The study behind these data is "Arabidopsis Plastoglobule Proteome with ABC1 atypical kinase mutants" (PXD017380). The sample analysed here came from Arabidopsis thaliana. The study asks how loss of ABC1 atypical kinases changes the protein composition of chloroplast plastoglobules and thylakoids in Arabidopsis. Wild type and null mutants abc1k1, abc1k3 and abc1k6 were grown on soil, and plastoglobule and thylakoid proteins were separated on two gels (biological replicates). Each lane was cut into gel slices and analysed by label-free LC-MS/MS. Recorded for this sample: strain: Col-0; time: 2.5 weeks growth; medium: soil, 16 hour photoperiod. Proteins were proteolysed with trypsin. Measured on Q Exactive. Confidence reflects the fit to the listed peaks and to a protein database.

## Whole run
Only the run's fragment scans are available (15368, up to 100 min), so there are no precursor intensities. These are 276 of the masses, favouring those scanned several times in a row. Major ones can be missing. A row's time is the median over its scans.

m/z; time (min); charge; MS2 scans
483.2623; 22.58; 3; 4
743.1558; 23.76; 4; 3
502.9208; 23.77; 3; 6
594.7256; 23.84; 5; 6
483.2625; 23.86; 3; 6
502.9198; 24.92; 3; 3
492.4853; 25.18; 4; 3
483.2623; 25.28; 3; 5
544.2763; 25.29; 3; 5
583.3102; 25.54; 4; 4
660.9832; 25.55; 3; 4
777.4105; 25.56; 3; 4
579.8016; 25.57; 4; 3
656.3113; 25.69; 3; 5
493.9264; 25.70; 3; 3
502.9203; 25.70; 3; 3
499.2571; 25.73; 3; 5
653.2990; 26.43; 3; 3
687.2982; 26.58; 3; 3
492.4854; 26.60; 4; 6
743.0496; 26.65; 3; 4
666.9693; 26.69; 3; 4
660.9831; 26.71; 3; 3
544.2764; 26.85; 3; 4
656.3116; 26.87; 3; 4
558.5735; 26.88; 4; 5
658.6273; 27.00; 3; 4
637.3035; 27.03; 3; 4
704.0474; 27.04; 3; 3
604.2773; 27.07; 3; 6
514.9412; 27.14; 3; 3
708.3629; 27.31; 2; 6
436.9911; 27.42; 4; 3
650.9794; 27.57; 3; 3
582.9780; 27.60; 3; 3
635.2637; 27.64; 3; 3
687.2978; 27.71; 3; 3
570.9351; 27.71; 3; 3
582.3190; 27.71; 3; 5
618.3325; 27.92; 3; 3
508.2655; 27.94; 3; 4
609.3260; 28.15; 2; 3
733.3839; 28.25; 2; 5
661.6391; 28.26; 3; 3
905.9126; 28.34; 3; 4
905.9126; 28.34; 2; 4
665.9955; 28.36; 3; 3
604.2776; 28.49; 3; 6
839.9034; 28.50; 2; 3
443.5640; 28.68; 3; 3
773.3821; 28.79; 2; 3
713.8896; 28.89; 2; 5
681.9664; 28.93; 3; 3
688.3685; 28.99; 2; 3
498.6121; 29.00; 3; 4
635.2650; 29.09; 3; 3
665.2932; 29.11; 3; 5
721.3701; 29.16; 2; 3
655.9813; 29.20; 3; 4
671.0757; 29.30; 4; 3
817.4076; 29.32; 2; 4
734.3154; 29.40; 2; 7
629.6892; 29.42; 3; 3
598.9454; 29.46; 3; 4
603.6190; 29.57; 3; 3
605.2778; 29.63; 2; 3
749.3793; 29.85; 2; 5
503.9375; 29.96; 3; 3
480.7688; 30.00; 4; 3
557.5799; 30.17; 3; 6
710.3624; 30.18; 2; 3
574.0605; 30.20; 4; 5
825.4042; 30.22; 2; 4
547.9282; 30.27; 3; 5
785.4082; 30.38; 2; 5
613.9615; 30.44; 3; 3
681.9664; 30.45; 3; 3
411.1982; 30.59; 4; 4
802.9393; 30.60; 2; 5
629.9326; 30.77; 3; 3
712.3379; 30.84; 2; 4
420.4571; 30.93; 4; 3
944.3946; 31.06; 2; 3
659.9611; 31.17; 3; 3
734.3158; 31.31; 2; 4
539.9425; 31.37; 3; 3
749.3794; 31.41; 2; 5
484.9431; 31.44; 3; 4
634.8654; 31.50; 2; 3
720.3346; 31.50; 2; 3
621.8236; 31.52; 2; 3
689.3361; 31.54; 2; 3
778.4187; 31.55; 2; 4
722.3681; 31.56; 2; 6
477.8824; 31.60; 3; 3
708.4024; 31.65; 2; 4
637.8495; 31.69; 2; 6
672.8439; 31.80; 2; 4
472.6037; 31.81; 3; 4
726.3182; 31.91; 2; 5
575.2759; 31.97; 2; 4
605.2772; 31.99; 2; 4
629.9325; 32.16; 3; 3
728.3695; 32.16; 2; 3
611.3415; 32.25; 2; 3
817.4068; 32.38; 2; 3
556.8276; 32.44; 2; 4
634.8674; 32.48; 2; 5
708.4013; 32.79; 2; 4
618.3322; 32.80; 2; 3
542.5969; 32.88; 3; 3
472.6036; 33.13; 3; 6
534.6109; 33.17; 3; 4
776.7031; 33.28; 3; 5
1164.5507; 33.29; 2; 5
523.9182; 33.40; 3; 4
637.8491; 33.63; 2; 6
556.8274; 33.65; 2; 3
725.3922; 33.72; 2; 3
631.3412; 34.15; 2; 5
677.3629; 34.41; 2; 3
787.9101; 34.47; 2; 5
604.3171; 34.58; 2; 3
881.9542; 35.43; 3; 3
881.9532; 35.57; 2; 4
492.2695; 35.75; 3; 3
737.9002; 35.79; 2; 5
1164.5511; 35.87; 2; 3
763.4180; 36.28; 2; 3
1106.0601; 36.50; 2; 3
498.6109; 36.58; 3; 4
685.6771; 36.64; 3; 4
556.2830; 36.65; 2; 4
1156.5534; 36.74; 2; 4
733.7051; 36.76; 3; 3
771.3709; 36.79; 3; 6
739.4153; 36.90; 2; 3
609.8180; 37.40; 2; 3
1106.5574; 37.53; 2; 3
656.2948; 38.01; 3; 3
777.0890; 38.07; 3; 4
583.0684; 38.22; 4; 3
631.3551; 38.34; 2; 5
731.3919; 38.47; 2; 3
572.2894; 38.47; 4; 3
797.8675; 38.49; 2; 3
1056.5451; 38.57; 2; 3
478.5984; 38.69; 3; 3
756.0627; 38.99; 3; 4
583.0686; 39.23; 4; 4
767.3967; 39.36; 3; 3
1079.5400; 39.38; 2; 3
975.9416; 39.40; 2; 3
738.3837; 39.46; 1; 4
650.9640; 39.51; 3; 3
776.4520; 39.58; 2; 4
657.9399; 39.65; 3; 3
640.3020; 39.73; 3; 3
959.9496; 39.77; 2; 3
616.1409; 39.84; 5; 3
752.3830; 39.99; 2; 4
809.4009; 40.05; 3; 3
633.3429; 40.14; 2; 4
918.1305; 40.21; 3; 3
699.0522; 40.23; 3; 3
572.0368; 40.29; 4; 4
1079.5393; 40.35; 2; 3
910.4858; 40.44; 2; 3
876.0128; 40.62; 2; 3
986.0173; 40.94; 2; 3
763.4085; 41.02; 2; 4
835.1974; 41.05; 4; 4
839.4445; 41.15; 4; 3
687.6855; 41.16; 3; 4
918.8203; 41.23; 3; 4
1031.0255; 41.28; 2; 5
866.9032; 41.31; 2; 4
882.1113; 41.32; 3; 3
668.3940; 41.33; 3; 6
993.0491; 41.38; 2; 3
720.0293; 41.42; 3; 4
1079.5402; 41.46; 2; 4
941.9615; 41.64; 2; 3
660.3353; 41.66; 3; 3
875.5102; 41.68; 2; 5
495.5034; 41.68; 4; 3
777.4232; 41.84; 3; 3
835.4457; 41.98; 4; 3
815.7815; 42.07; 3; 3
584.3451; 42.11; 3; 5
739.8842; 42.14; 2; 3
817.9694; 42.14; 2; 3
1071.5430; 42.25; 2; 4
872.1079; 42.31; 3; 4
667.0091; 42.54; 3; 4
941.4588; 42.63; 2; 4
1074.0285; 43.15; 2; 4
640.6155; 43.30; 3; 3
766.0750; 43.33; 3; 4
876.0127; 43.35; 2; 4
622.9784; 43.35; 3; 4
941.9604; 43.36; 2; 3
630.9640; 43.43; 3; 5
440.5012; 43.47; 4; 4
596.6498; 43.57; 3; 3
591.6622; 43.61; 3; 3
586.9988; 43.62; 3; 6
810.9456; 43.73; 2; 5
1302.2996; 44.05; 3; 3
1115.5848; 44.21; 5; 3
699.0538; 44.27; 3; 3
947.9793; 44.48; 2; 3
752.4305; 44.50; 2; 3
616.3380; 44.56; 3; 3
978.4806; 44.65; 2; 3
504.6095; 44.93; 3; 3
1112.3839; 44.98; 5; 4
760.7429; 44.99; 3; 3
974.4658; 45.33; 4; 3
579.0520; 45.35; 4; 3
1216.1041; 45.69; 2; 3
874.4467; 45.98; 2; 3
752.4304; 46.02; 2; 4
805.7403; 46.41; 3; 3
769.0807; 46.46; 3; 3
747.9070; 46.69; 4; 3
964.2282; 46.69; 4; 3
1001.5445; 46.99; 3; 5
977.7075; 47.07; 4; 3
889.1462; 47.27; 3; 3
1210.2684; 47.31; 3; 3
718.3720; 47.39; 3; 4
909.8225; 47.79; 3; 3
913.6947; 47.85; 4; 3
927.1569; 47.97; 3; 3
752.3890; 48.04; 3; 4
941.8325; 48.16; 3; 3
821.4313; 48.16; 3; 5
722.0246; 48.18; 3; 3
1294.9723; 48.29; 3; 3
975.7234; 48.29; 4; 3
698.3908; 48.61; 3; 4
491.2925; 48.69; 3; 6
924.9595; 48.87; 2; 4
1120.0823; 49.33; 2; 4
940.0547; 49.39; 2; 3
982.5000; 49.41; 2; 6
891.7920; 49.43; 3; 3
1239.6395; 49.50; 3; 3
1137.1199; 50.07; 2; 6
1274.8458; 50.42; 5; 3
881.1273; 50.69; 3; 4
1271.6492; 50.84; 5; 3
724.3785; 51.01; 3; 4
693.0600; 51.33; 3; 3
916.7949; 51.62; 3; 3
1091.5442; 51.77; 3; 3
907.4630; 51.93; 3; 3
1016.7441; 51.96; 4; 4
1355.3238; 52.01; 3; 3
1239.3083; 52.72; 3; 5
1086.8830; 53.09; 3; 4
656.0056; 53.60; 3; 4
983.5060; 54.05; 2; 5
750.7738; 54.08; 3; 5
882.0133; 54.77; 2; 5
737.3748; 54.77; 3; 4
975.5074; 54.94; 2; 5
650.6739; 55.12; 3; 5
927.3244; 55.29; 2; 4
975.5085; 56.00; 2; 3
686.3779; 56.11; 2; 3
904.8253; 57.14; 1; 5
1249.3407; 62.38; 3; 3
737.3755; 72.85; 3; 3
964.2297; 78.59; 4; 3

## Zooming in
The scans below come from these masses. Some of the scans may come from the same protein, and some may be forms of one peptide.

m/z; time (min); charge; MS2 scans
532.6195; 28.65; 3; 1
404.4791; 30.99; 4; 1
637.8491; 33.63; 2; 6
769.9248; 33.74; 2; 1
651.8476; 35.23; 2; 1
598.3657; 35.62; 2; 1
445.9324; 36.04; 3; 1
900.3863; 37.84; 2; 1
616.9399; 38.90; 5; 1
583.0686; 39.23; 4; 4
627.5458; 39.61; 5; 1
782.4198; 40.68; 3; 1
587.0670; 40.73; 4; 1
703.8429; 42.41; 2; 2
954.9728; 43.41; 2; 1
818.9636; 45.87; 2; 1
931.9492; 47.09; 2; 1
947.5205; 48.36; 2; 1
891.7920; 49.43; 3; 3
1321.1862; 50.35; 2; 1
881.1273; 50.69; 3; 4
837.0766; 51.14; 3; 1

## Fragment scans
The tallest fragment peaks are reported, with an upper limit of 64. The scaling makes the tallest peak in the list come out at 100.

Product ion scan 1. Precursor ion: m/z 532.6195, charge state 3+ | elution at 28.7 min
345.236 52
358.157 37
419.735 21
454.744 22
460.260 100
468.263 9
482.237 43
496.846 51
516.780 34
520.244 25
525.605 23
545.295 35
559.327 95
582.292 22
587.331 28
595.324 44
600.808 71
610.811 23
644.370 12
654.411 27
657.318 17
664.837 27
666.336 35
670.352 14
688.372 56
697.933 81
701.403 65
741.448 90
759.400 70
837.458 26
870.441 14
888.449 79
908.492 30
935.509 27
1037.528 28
Identified fragments:
| m/z | ion |
|---|---|
| 460.26 | y4+ |
| 559.33 | y5+ |
| 888.45 | y8+ |
| 759.40 | y7+ |
| 688.37 | y6+ |
| 595.32 | b5+ |
| 482.24 | b4+ |
| 908.49 | b8+ |
| 1037.53 | b9+ |
| 837.46 | b7+ |
| 454.74 | b8++ |
| 870.44 | y8-H2O+ |
| 670.35 | y6-H2O+ |
Sequences that fit: {"TKDHIIEAEVDAVR": 0.99}

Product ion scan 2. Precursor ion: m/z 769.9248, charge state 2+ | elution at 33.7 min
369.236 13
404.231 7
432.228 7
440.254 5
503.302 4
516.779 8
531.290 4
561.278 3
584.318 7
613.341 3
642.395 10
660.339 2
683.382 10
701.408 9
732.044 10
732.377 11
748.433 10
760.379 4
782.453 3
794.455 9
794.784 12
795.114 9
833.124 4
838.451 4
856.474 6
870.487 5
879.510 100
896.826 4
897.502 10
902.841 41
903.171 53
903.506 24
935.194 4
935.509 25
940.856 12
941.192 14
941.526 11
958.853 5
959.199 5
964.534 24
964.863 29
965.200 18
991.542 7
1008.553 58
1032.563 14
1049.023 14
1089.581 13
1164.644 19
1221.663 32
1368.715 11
Identified fragments:
| m/z | ion |
|---|---|
| 879.51 | y8+ |
| 1008.55 | y9+ |
| 1221.66 | y12+ |
| 1164.64 | y11+ |
| 1368.72 | y13+ |
| 683.38 | y6+ |
| 584.32 | y5+ |
| 432.23 | b5+ |
| 404.23 | a5+ |
| 440.25 | y8++ |
| 838.45 | b9-H2O+ |
| 503.30 | a6+ |
| 531.29 | b6+ |
| 782.45 | y7+ |
| 660.34 | b7+ |
Sequences that fit: {"VAFGGVEPVVSQPPR": 0.99}

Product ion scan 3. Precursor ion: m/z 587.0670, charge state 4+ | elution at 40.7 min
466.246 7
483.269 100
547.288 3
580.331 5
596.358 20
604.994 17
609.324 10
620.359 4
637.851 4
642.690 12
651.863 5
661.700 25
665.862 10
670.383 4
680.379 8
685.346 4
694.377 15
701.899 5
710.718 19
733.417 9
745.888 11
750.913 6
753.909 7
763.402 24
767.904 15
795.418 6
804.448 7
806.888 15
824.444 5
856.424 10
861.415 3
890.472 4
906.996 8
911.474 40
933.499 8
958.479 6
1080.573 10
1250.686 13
Identified fragments:
| m/z | ion |
|---|---|
| 483.27 | y5+ |
| 661.70 | y19+++ |
| 596.36 | y6+ |
| 710.72 | y20+++ |
| 604.99 | y17+++ |
| 642.69 | y18+++ |
| 733.42 | y7+ |
| 933.50 | y9+ |
| 907.00 | y17++ |
| 466.25 | y5-NH3+ |
| 804.45 | y8+ |
| 701.90 | y13++ |
| 580.33 | y11++ |
| 637.85 | y12++ |
Sequences that fit: {"TNFGIGH[+15.9949]SIKDLLEAHIPPGGR": 0.70}

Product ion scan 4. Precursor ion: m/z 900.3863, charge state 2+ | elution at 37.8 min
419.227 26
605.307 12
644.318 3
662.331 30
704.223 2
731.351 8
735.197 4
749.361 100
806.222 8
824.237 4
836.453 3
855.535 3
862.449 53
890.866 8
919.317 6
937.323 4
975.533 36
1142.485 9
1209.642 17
Identified fragments: no assignments
Sequences that fit: none found

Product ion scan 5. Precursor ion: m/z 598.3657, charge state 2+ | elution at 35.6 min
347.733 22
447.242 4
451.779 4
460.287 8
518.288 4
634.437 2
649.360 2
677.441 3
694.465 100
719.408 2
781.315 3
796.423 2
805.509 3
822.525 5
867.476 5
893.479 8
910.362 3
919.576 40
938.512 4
Identified fragments:
| m/z | ion |
|---|---|
| 694.47 | y6+ |
| 919.58 | y8+ |
| 347.73 | y6++ |
| 460.29 | y8++ |
| 822.53 | y7+ |
| 451.78 | y8-NH3++ |
| 677.44 | y6-NH3+ |
Sequences that fit: {"LYPQPPVLIR": 0.90}

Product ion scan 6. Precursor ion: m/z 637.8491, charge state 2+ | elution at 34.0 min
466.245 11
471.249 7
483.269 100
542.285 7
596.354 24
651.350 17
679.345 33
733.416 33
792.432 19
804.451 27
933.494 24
Identified fragments:
| m/z | ion |
|---|---|
| 483.27 | y5+ |
| 679.35 | b6+ |
| 733.42 | y7+ |
| 804.45 | y8+ |
| 596.35 | y6+ |
| 933.49 | y9+ |
| 792.43 | b7+ |
| 651.35 | a6+ |
| 466.25 | y5-NH3+ |
| 542.29 | b5+ |
| 471.25 | b4+ |
Sequences that fit: {"DLLEAHIPPGGR": 0.90}

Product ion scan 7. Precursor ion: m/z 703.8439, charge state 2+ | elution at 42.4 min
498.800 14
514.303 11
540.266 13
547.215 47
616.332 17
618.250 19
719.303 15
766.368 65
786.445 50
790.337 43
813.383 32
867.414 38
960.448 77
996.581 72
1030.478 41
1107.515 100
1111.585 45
Identified fragments:
| m/z | ion |
|---|---|
| 1107.52 | y10+ |
| 960.45 | y9+ |
| 547.22 | y4+ |
| 790.34 | y7+ |
| 618.25 | y5+ |
| 719.30 | y6+ |
Sequences that fit: {"IWFGIATAHDFE": 0.99}

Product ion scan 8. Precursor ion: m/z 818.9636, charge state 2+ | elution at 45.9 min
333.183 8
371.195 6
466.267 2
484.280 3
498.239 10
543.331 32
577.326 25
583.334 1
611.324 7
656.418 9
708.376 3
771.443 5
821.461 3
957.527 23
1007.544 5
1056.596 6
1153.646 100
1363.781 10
Identified fragments:
| m/z | ion |
|---|---|
| 1153.65 | y9+ |
| 543.33 | y4+ |
| 577.33 | y9++ |
| 957.53 | y7+ |
| 1363.78 | y11+ |
| 498.24 | internal-PVWD |
| 656.42 | y5+ |
| 611.32 | internal-PVWDI |
| 371.20 | b4+ |
| 1056.60 | y8+ |
| 771.44 | y6+ |
| 708.38 | internal-PIPVWD |
| 484.28 | b5+ |
| 466.27 | b5-H2O+ |
Sequences that fit: {"SVSPIPVWDIPIWK": 0.99}

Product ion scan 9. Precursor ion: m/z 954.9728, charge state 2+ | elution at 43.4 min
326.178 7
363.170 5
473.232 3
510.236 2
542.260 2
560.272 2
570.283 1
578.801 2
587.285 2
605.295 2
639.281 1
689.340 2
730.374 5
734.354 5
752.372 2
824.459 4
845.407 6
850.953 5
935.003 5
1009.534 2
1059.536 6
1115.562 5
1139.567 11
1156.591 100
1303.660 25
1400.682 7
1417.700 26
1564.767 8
Identified fragments: no assignments
Sequences that fit: no reliable match

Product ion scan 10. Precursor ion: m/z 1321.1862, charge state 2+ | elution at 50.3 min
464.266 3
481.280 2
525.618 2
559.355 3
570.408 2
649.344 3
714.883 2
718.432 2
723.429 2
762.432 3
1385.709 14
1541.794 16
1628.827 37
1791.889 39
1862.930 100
Identified fragments:
| m/z | ion |
|---|---|
| 1862.93 | y15+ |
| 1791.89 | y14+ |
| 1628.83 | y13+ |
| 1541.79 | y12+ |
| 1385.71 | y10+ |
| 559.36 | y5+ |
Sequences that fit: {"GGALGPVNIAYSGVYQWWYTIGLR": 0.90}

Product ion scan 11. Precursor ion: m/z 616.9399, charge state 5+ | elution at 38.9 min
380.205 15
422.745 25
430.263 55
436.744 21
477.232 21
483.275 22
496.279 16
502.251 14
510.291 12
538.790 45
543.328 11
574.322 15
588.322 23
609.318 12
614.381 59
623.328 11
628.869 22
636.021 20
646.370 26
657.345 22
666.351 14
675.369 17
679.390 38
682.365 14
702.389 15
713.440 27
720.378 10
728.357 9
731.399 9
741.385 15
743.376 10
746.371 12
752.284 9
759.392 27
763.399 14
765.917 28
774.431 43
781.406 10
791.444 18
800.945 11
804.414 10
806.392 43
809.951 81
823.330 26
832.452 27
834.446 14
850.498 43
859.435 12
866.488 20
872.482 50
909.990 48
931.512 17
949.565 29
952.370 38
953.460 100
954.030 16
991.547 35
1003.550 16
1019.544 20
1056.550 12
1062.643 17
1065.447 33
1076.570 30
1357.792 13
Identified fragments:
| m/z | ion |
|---|---|
| 809.95 | y15++ |
| 872.48 | b8+ |
| 538.79 | b10++ |
| 774.43 | y14++ |
| 850.50 | y8+ |
| 679.39 | y13++ |
| 991.55 | a9+ |
| 1076.57 | b10+ |
| 949.57 | y9+ |
| 765.92 | y14-NH3++ |
| 713.44 | y7+ |
| 759.39 | b7+ |
| 588.32 | b11++ |
| 628.87 | y12++ |
| 436.74 | b8++ |
| 1019.54 | b9+ |
| 636.02 | y18+++ |
| 866.49 | y16++ |
| 1062.64 | y10+ |
| 380.21 | b7++ |
| 741.39 | b7-H2O+ |
| 502.25 | b4+ |
| 666.35 | b13-H2O++ |
| 1357.79 | y13+ |
| 543.33 | y5+ |
| 623.33 | b12-NH3++ |
| 800.95 | y15-H2O++ |
| 731.40 | a7+ |
Sequences that fit: {"LNHHLSGLFGVSSLAW[+3.9949]TGHLVHVAIPASR": 0.90}

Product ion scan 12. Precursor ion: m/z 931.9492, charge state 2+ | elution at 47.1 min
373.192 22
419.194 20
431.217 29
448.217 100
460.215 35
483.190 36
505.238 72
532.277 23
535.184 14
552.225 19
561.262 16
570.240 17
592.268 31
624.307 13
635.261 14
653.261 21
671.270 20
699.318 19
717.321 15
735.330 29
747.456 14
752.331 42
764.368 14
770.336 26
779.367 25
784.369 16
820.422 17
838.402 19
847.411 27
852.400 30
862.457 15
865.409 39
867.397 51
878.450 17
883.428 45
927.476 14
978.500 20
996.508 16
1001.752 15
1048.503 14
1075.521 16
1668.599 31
Identified fragments:
| m/z | ion |
|---|---|
| 448.22 | y4+ |
| 505.24 | y5+ |
| 867.40 | y9+ |
| 883.43 | b8+ |
| 752.33 | b7-H2O+ |
| 865.41 | b8-H2O+ |
| 483.19 | internal-YGFD |
| 592.27 | y6+ |
| 770.34 | b7+ |
| 653.26 | b6-H2O+ |
| 671.27 | b6+ |
| 978.50 | b9-H2O+ |
| 419.19 | internal-GFDV |
| 996.51 | b9+ |
| 1075.52 | y11-H2O+ |
Sequences that fit: {"TSYGFDVLLSSTSGPAFN": 0.90}

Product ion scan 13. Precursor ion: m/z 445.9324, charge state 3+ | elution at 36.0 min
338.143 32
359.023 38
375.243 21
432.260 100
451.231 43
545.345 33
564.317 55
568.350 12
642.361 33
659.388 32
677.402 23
Identified fragments:
| m/z | ion |
|---|---|
| 432.26 | y4+ |
| 564.32 | b5+ |
| 451.23 | b4+ |
| 642.36 | y6-NH3+ |
| 545.35 | y5+ |
| 659.39 | y6+ |
| 677.40 | b6+ |
Sequences that fit: {"EHAILLNLGSLR": 0.99}

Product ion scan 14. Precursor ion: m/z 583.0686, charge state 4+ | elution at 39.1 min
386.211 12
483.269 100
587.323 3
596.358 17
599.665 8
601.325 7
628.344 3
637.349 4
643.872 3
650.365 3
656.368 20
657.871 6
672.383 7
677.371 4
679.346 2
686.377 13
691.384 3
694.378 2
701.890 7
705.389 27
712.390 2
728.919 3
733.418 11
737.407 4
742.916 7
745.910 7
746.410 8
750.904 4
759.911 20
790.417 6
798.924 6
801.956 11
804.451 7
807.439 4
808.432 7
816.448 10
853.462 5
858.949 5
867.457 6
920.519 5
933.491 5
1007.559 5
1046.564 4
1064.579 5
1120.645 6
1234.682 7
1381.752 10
Relative to scan 6, the neutral mass is about 1054.56 Da heavier. The peaks in common include scan 6's y5+, y6+, y7+, y8+ and y9+.
Identified fragments:
| m/z | ion |
|---|---|
| 483.27 | y5+ |
| 705.39 | y20+++ |
| 656.37 | y19+++ |
| 596.36 | y6+ |
| 386.21 | y4+ |
| 801.96 | y15++ |
| 733.42 | y7+ |
| 599.67 | y17+++ |
| 804.45 | y8+ |
| 701.89 | y13++ |
| 867.46 | b16++ |
| 790.42 | b15-NH3++ |
| 798.92 | b15++ |
| 933.49 | y9+ |
| 858.95 | b16-NH3++ |
| 637.35 | y18+++ |
| 1046.56 | y10+ |
Sequences that fit: {"TNFGIGHSIKDLLEAHIPPGGR": 0.99}

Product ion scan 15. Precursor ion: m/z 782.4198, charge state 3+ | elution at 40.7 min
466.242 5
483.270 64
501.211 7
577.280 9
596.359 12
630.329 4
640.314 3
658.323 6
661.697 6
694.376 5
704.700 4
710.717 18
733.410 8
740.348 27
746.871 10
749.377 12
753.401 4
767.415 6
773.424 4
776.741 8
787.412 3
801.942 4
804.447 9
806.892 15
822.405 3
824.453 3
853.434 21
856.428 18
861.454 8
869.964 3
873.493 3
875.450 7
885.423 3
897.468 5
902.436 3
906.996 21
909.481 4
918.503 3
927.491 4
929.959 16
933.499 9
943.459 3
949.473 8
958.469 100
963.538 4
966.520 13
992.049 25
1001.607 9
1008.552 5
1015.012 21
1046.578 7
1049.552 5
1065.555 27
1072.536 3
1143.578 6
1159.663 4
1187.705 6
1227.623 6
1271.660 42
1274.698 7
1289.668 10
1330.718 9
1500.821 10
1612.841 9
Compared with scan 14, the neutral mass is about 15.99 Da heavier. Shared peaks include scan 14's y5+, y6+, y7+, y8+, y9+, y10+ and y15++. Moved by the same mass, divided by the ion's charge: that scan's b16++ to 875.45, y19+++ to 661.70.
Identified fragments:
| m/z | ion |
|---|---|
| 483.27 | y5+ |
| 992.05 | y19++ |
| 907.00 | y17++ |
| 596.36 | y6+ |
| 1612.84 | b15+ |
| 933.50 | y9+ |
| 804.45 | y8+ |
| 733.41 | y7+ |
| 776.74 | precursor-NH3+++ |
| 1046.58 | y10+ |
| 1274.70 | y12+ |
| 875.45 | b16++ |
| 661.70 | y19+++ |
| 466.24 | y5-NH3+ |
| 1159.66 | y11+ |
| 801.94 | y15++ |
| 963.54 | y18++ |
| 943.46 | b9+ |
| 869.96 | y16-NH3++ |
| 787.41 | y8-NH3+ |
Sequences that fit: {"TNFGIGH[+15.9949]SIKDLLEAHIPPGGR": 0.70}

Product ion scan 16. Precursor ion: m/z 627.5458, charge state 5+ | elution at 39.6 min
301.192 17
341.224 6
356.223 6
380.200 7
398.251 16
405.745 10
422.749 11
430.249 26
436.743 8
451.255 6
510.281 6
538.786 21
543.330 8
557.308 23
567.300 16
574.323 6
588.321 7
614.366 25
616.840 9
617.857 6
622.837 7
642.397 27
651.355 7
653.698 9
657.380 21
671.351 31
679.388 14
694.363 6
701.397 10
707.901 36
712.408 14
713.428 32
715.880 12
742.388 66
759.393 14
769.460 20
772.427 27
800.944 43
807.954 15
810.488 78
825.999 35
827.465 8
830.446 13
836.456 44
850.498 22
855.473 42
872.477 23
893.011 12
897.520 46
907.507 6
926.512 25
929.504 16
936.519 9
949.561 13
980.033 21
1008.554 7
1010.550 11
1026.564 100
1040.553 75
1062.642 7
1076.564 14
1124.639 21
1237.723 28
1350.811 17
Against scan 11, this peptide measures about 53.03 Da heavier. Shared peaks include that scan's b10+, b10++, b11++, y5+, y7+, y8+, y9+ and y10+. Moved by the same mass, divided by the ion's charge: that scan's y14++ to 800.94, y15++ to 836.46, y16++ to 893.01, y18+++ to 653.70.
Identified fragments:
| m/z | ion |
|---|---|
| 836.46 | y15++ |
| 800.94 | y14++ |
| 707.90 | y13++ |
| 713.43 | y7+ |
| 430.25 | y4+ |
| 614.37 | y6+ |
| 872.48 | b8+ |
| 850.50 | y8+ |
| 980.03 | y18++ |
| 538.79 | b10++ |
| 657.38 | y12++ |
| 759.39 | b7+ |
| 1076.56 | b10+ |
| 949.56 | y9+ |
| 893.01 | y16++ |
| 653.70 | y18+++ |
| 936.52 | y17++ |
| 543.33 | y5+ |
| 827.47 | y15-H2O++ |
| 436.74 | b8++ |
| 1062.64 | y10+ |
| 622.84 | b12-H2O++ |
| 588.32 | b11++ |
| 380.20 | b7++ |
| 510.28 | b9++ |
Sequences that fit: {"LNHHLSGLFGVSSLAWTGH[+57.0215]LVHVAIPASR": 0.70}

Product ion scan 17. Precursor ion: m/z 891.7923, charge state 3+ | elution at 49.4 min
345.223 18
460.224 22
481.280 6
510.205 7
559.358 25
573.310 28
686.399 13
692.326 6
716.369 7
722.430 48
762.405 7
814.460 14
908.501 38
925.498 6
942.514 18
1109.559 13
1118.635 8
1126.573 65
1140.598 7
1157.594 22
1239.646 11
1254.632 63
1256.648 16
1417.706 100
Identified fragments:
| m/z | ion |
|---|---|
| 1417.71 | y10+ |
| 1126.57 | y8+ |
| 1254.63 | y9+ |
| 722.43 | y6+ |
| 908.50 | y7+ |
| 559.36 | y5+ |
| 1157.59 | b13+ |
| 345.22 | y3+ |
| 1256.65 | b14+ |
| 1109.56 | y8-NH3+ |
| 1239.65 | b14-NH3+ |
| 762.41 | b9-NH3+ |
Sequences that fit: {"GGALGPVNIAYSGVYQW[+31.9898]WYTIGLR": 0.40}

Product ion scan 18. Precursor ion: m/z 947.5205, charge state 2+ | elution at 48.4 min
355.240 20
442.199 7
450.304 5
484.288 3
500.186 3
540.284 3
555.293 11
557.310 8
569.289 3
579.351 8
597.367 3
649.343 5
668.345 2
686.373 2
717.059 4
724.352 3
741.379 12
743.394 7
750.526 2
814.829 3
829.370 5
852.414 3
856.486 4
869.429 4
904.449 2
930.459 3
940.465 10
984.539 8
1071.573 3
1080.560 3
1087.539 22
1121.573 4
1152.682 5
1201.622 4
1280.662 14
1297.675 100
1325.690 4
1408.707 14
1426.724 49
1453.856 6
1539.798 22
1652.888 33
Identified fragments:
| m/z | ion |
|---|---|
| 1297.68 | y11+ |
| 1426.72 | y12+ |
| 1652.89 | y14+ |
| 1539.80 | y13+ |
| 1087.54 | y9+ |
| 355.24 | b3+ |
| 1280.66 | y11-NH3+ |
| 1408.71 | y12-H2O+ |
| 741.38 | y6+ |
| 555.29 | y5+ |
| 940.47 | y8+ |
| 579.35 | b5-H2O+ |
| 557.31 | internal-PIFAQ |
| 442.20 | y4+ |
| 743.39 | internal-PIFAQW |
| 450.30 | b4-H2O+ |
| 649.34 | y11++ |
| 869.43 | y7+ |
| 724.35 | y6-NH3+ |
| 597.37 | b5+ |
| 852.41 | y7-NH3+ |
Sequences that fit: {"QILIEPIFAQWIQSAH": 0.99}

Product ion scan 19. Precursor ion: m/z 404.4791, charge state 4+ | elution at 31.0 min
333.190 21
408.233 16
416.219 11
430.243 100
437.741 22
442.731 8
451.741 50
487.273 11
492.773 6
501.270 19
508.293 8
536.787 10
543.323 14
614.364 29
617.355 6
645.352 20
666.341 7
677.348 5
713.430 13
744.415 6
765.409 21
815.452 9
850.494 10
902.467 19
Compared with scan 11, this peptide measures about 1465.78 Da lighter. Shared peaks include that scan's y5+, y7+ and y8+.
Identified fragments:
| m/z | ion |
|---|---|
| 430.24 | y4+ |
| 451.74 | b8++ |
| 614.36 | y6+ |
| 765.41 | b7+ |
| 333.19 | y3+ |
| 902.47 | b8+ |
| 501.27 | b9++ |
| 543.32 | y5+ |
| 713.43 | y7+ |
| 536.79 | b10++ |
| 850.49 | y8+ |
| 442.73 | b8-H2O++ |
| 666.34 | b6+ |
Sequences that fit: {"AWTGHLVHVAIPASR": 0.99}

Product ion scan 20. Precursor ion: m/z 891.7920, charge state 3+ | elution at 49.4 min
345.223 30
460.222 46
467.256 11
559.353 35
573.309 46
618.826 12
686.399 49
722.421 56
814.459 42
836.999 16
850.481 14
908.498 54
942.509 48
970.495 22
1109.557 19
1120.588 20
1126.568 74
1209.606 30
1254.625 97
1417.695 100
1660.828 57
Identified fragments:
| m/z | ion |
|---|---|
| 1417.70 | y10+ |
| 1254.63 | y9+ |
| 1126.57 | y8+ |
| 1660.83 | y13+ |
| 722.42 | y6+ |
| 908.50 | y7+ |
| 559.35 | y5+ |
| 345.22 | y3+ |
| 1109.56 | y8-NH3+ |
| 850.48 | b10+ |
Sequences that fit: {"GGALGPVNIAYSGVYQW[+31.9898]WYTIGLR": 0.40}

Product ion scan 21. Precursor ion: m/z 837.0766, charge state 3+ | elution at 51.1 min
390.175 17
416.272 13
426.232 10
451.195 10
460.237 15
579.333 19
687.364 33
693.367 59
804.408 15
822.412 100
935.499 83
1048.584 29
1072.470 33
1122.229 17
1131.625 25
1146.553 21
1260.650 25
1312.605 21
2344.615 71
Identified fragments:
| m/z | ion |
|---|---|
| 822.41 | y6+ |
| 935.50 | y7+ |
| 693.37 | y5+ |
| 1072.47 | b9+ |
| 1048.58 | y8+ |
| 1131.63 | y9-CH4SO+ |
| 579.33 | y4+ |
| 804.41 | y6-H2O+ |
Sequences that fit: {"LIAEEEEEEIEM[+15.9949]LLENYLQR": 0.90}

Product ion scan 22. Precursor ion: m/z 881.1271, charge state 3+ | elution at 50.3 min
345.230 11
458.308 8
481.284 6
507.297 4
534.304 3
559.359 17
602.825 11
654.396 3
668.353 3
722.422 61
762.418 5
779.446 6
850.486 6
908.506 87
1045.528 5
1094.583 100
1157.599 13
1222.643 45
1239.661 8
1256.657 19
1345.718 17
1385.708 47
Identified fragments:
| m/z | ion |
|---|---|
| 1094.58 | y8+ |
| 908.51 | y7+ |
| 722.42 | y6+ |
| 1385.71 | y10+ |
| 1222.64 | y9+ |
| 1256.66 | b14+ |
| 559.36 | y5+ |
| 1157.60 | b13+ |
| 602.83 | y9-H2O++ |
| 345.23 | y3+ |
| 458.31 | y4+ |
| 850.49 | b10+ |
| 779.45 | b9+ |
| 762.42 | b9-NH3+ |
| 1045.53 | y17++ |
| 534.30 | b7-H2O+ |
Sequences that fit: {"GGALGPVNIAYSGVYQWWYTIGLR": 0.99}

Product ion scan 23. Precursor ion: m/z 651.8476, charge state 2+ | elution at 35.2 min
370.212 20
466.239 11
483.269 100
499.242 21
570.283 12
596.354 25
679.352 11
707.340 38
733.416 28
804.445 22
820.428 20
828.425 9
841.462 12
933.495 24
Identified fragments:
| m/z | ion |
|---|---|
| 483.27 | y5+ |
| 707.34 | b6+ |
| 733.42 | y7+ |
| 596.35 | y6+ |
| 933.50 | y9+ |
| 804.45 | y8+ |
| 499.24 | b4+ |
| 820.43 | b7+ |
| 570.28 | b5+ |
| 466.24 | y5-NH3+ |
Sequences that fit: {"[+27.9949]-DLLEAHIPPGGR": 0.40}

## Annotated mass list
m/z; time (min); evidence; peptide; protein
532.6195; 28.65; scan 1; TKDHIIEAEVDAVR; F9F8.12
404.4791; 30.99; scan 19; AWTGHLVHVAIPASR; psaB
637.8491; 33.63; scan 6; DLLEAHIPPGGR; psaB
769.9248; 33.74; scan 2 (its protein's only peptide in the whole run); VAFGGVEPVVSQPPR; PRL1 (rests on one peptide)
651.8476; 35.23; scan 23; [+27.9949]-DLLEAHIPPGGR (only a guess); psaB, if the peptide is right
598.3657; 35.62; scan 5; LYPQPPVLIR; CYP97A3
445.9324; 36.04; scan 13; EHAILLNLGSLR; MRS2-11
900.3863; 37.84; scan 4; not assigned; -
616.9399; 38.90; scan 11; LNHHLSGLFGVSSLAW[+3.9949]TGHLVHVAIPASR; psaB
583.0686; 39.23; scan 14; TNFGIGHSIKDLLEAHIPPGGR; psaB
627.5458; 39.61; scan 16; LNHHLSGLFGVSSLAWTGH[+57.0215]LVHVAIPASR (uncertain); psaB, if the peptide is right
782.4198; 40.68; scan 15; TNFGIGH[+15.9949]SIKDLLEAHIPPGGR (uncertain); psaB, if the peptide is right
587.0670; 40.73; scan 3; TNFGIGH[+15.9949]SIKDLLEAHIPPGGR (uncertain); psaB, if the peptide is right
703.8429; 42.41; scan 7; IWFGIATAHDFE; psaB
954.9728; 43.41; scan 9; not assigned; -
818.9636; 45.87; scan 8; SVSPIPVWDIPIWK; CYP97A3
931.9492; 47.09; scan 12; TSYGFDVLLSSTSGPAFN; psaB
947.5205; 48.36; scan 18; QILIEPIFAQWIQSAH; psaB
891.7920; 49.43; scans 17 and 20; GGALGPVNIAYSGVYQW[+31.9898]WYTIGLR (only a guess); psaB, if the peptide is right
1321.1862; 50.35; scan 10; GGALGPVNIAYSGVYQWWYTIGLR; psaB
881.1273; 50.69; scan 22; GGALGPVNIAYSGVYQWWYTIGLR; psaB
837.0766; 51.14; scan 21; LIAEEEEEEIEM[+15.9949]LLENYLQR; MRS2-11

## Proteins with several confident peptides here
- Scans 5 and 8: 2 peptides of Protein LUTEIN DEFICIENT 5, chloroplastic (CYP97A3, Q93VK5). These scans cover residues 288-301 and 437-446 of its 595 residues.
- Scans 6, 7, 10, 11, 12, 14, 18, 19 and 22: 8 peptides of Photosystem I P700 chlorophyll a apoprotein A2 (psaB, P56767). These scans cover residues 21-32, 107-130, 175-203, 293-314, 452-467 and 470-487 of its 734 residues. Scans 3, 15, 16, 17, 20 and 23 may belong here too.
- Scans 13 and 21: 2 peptides of Magnesium transporter MRS2-11, chloroplastic (MRS2-11, Q058N4). These scans cover residues 182-193 and 340-359 of its 459 residues.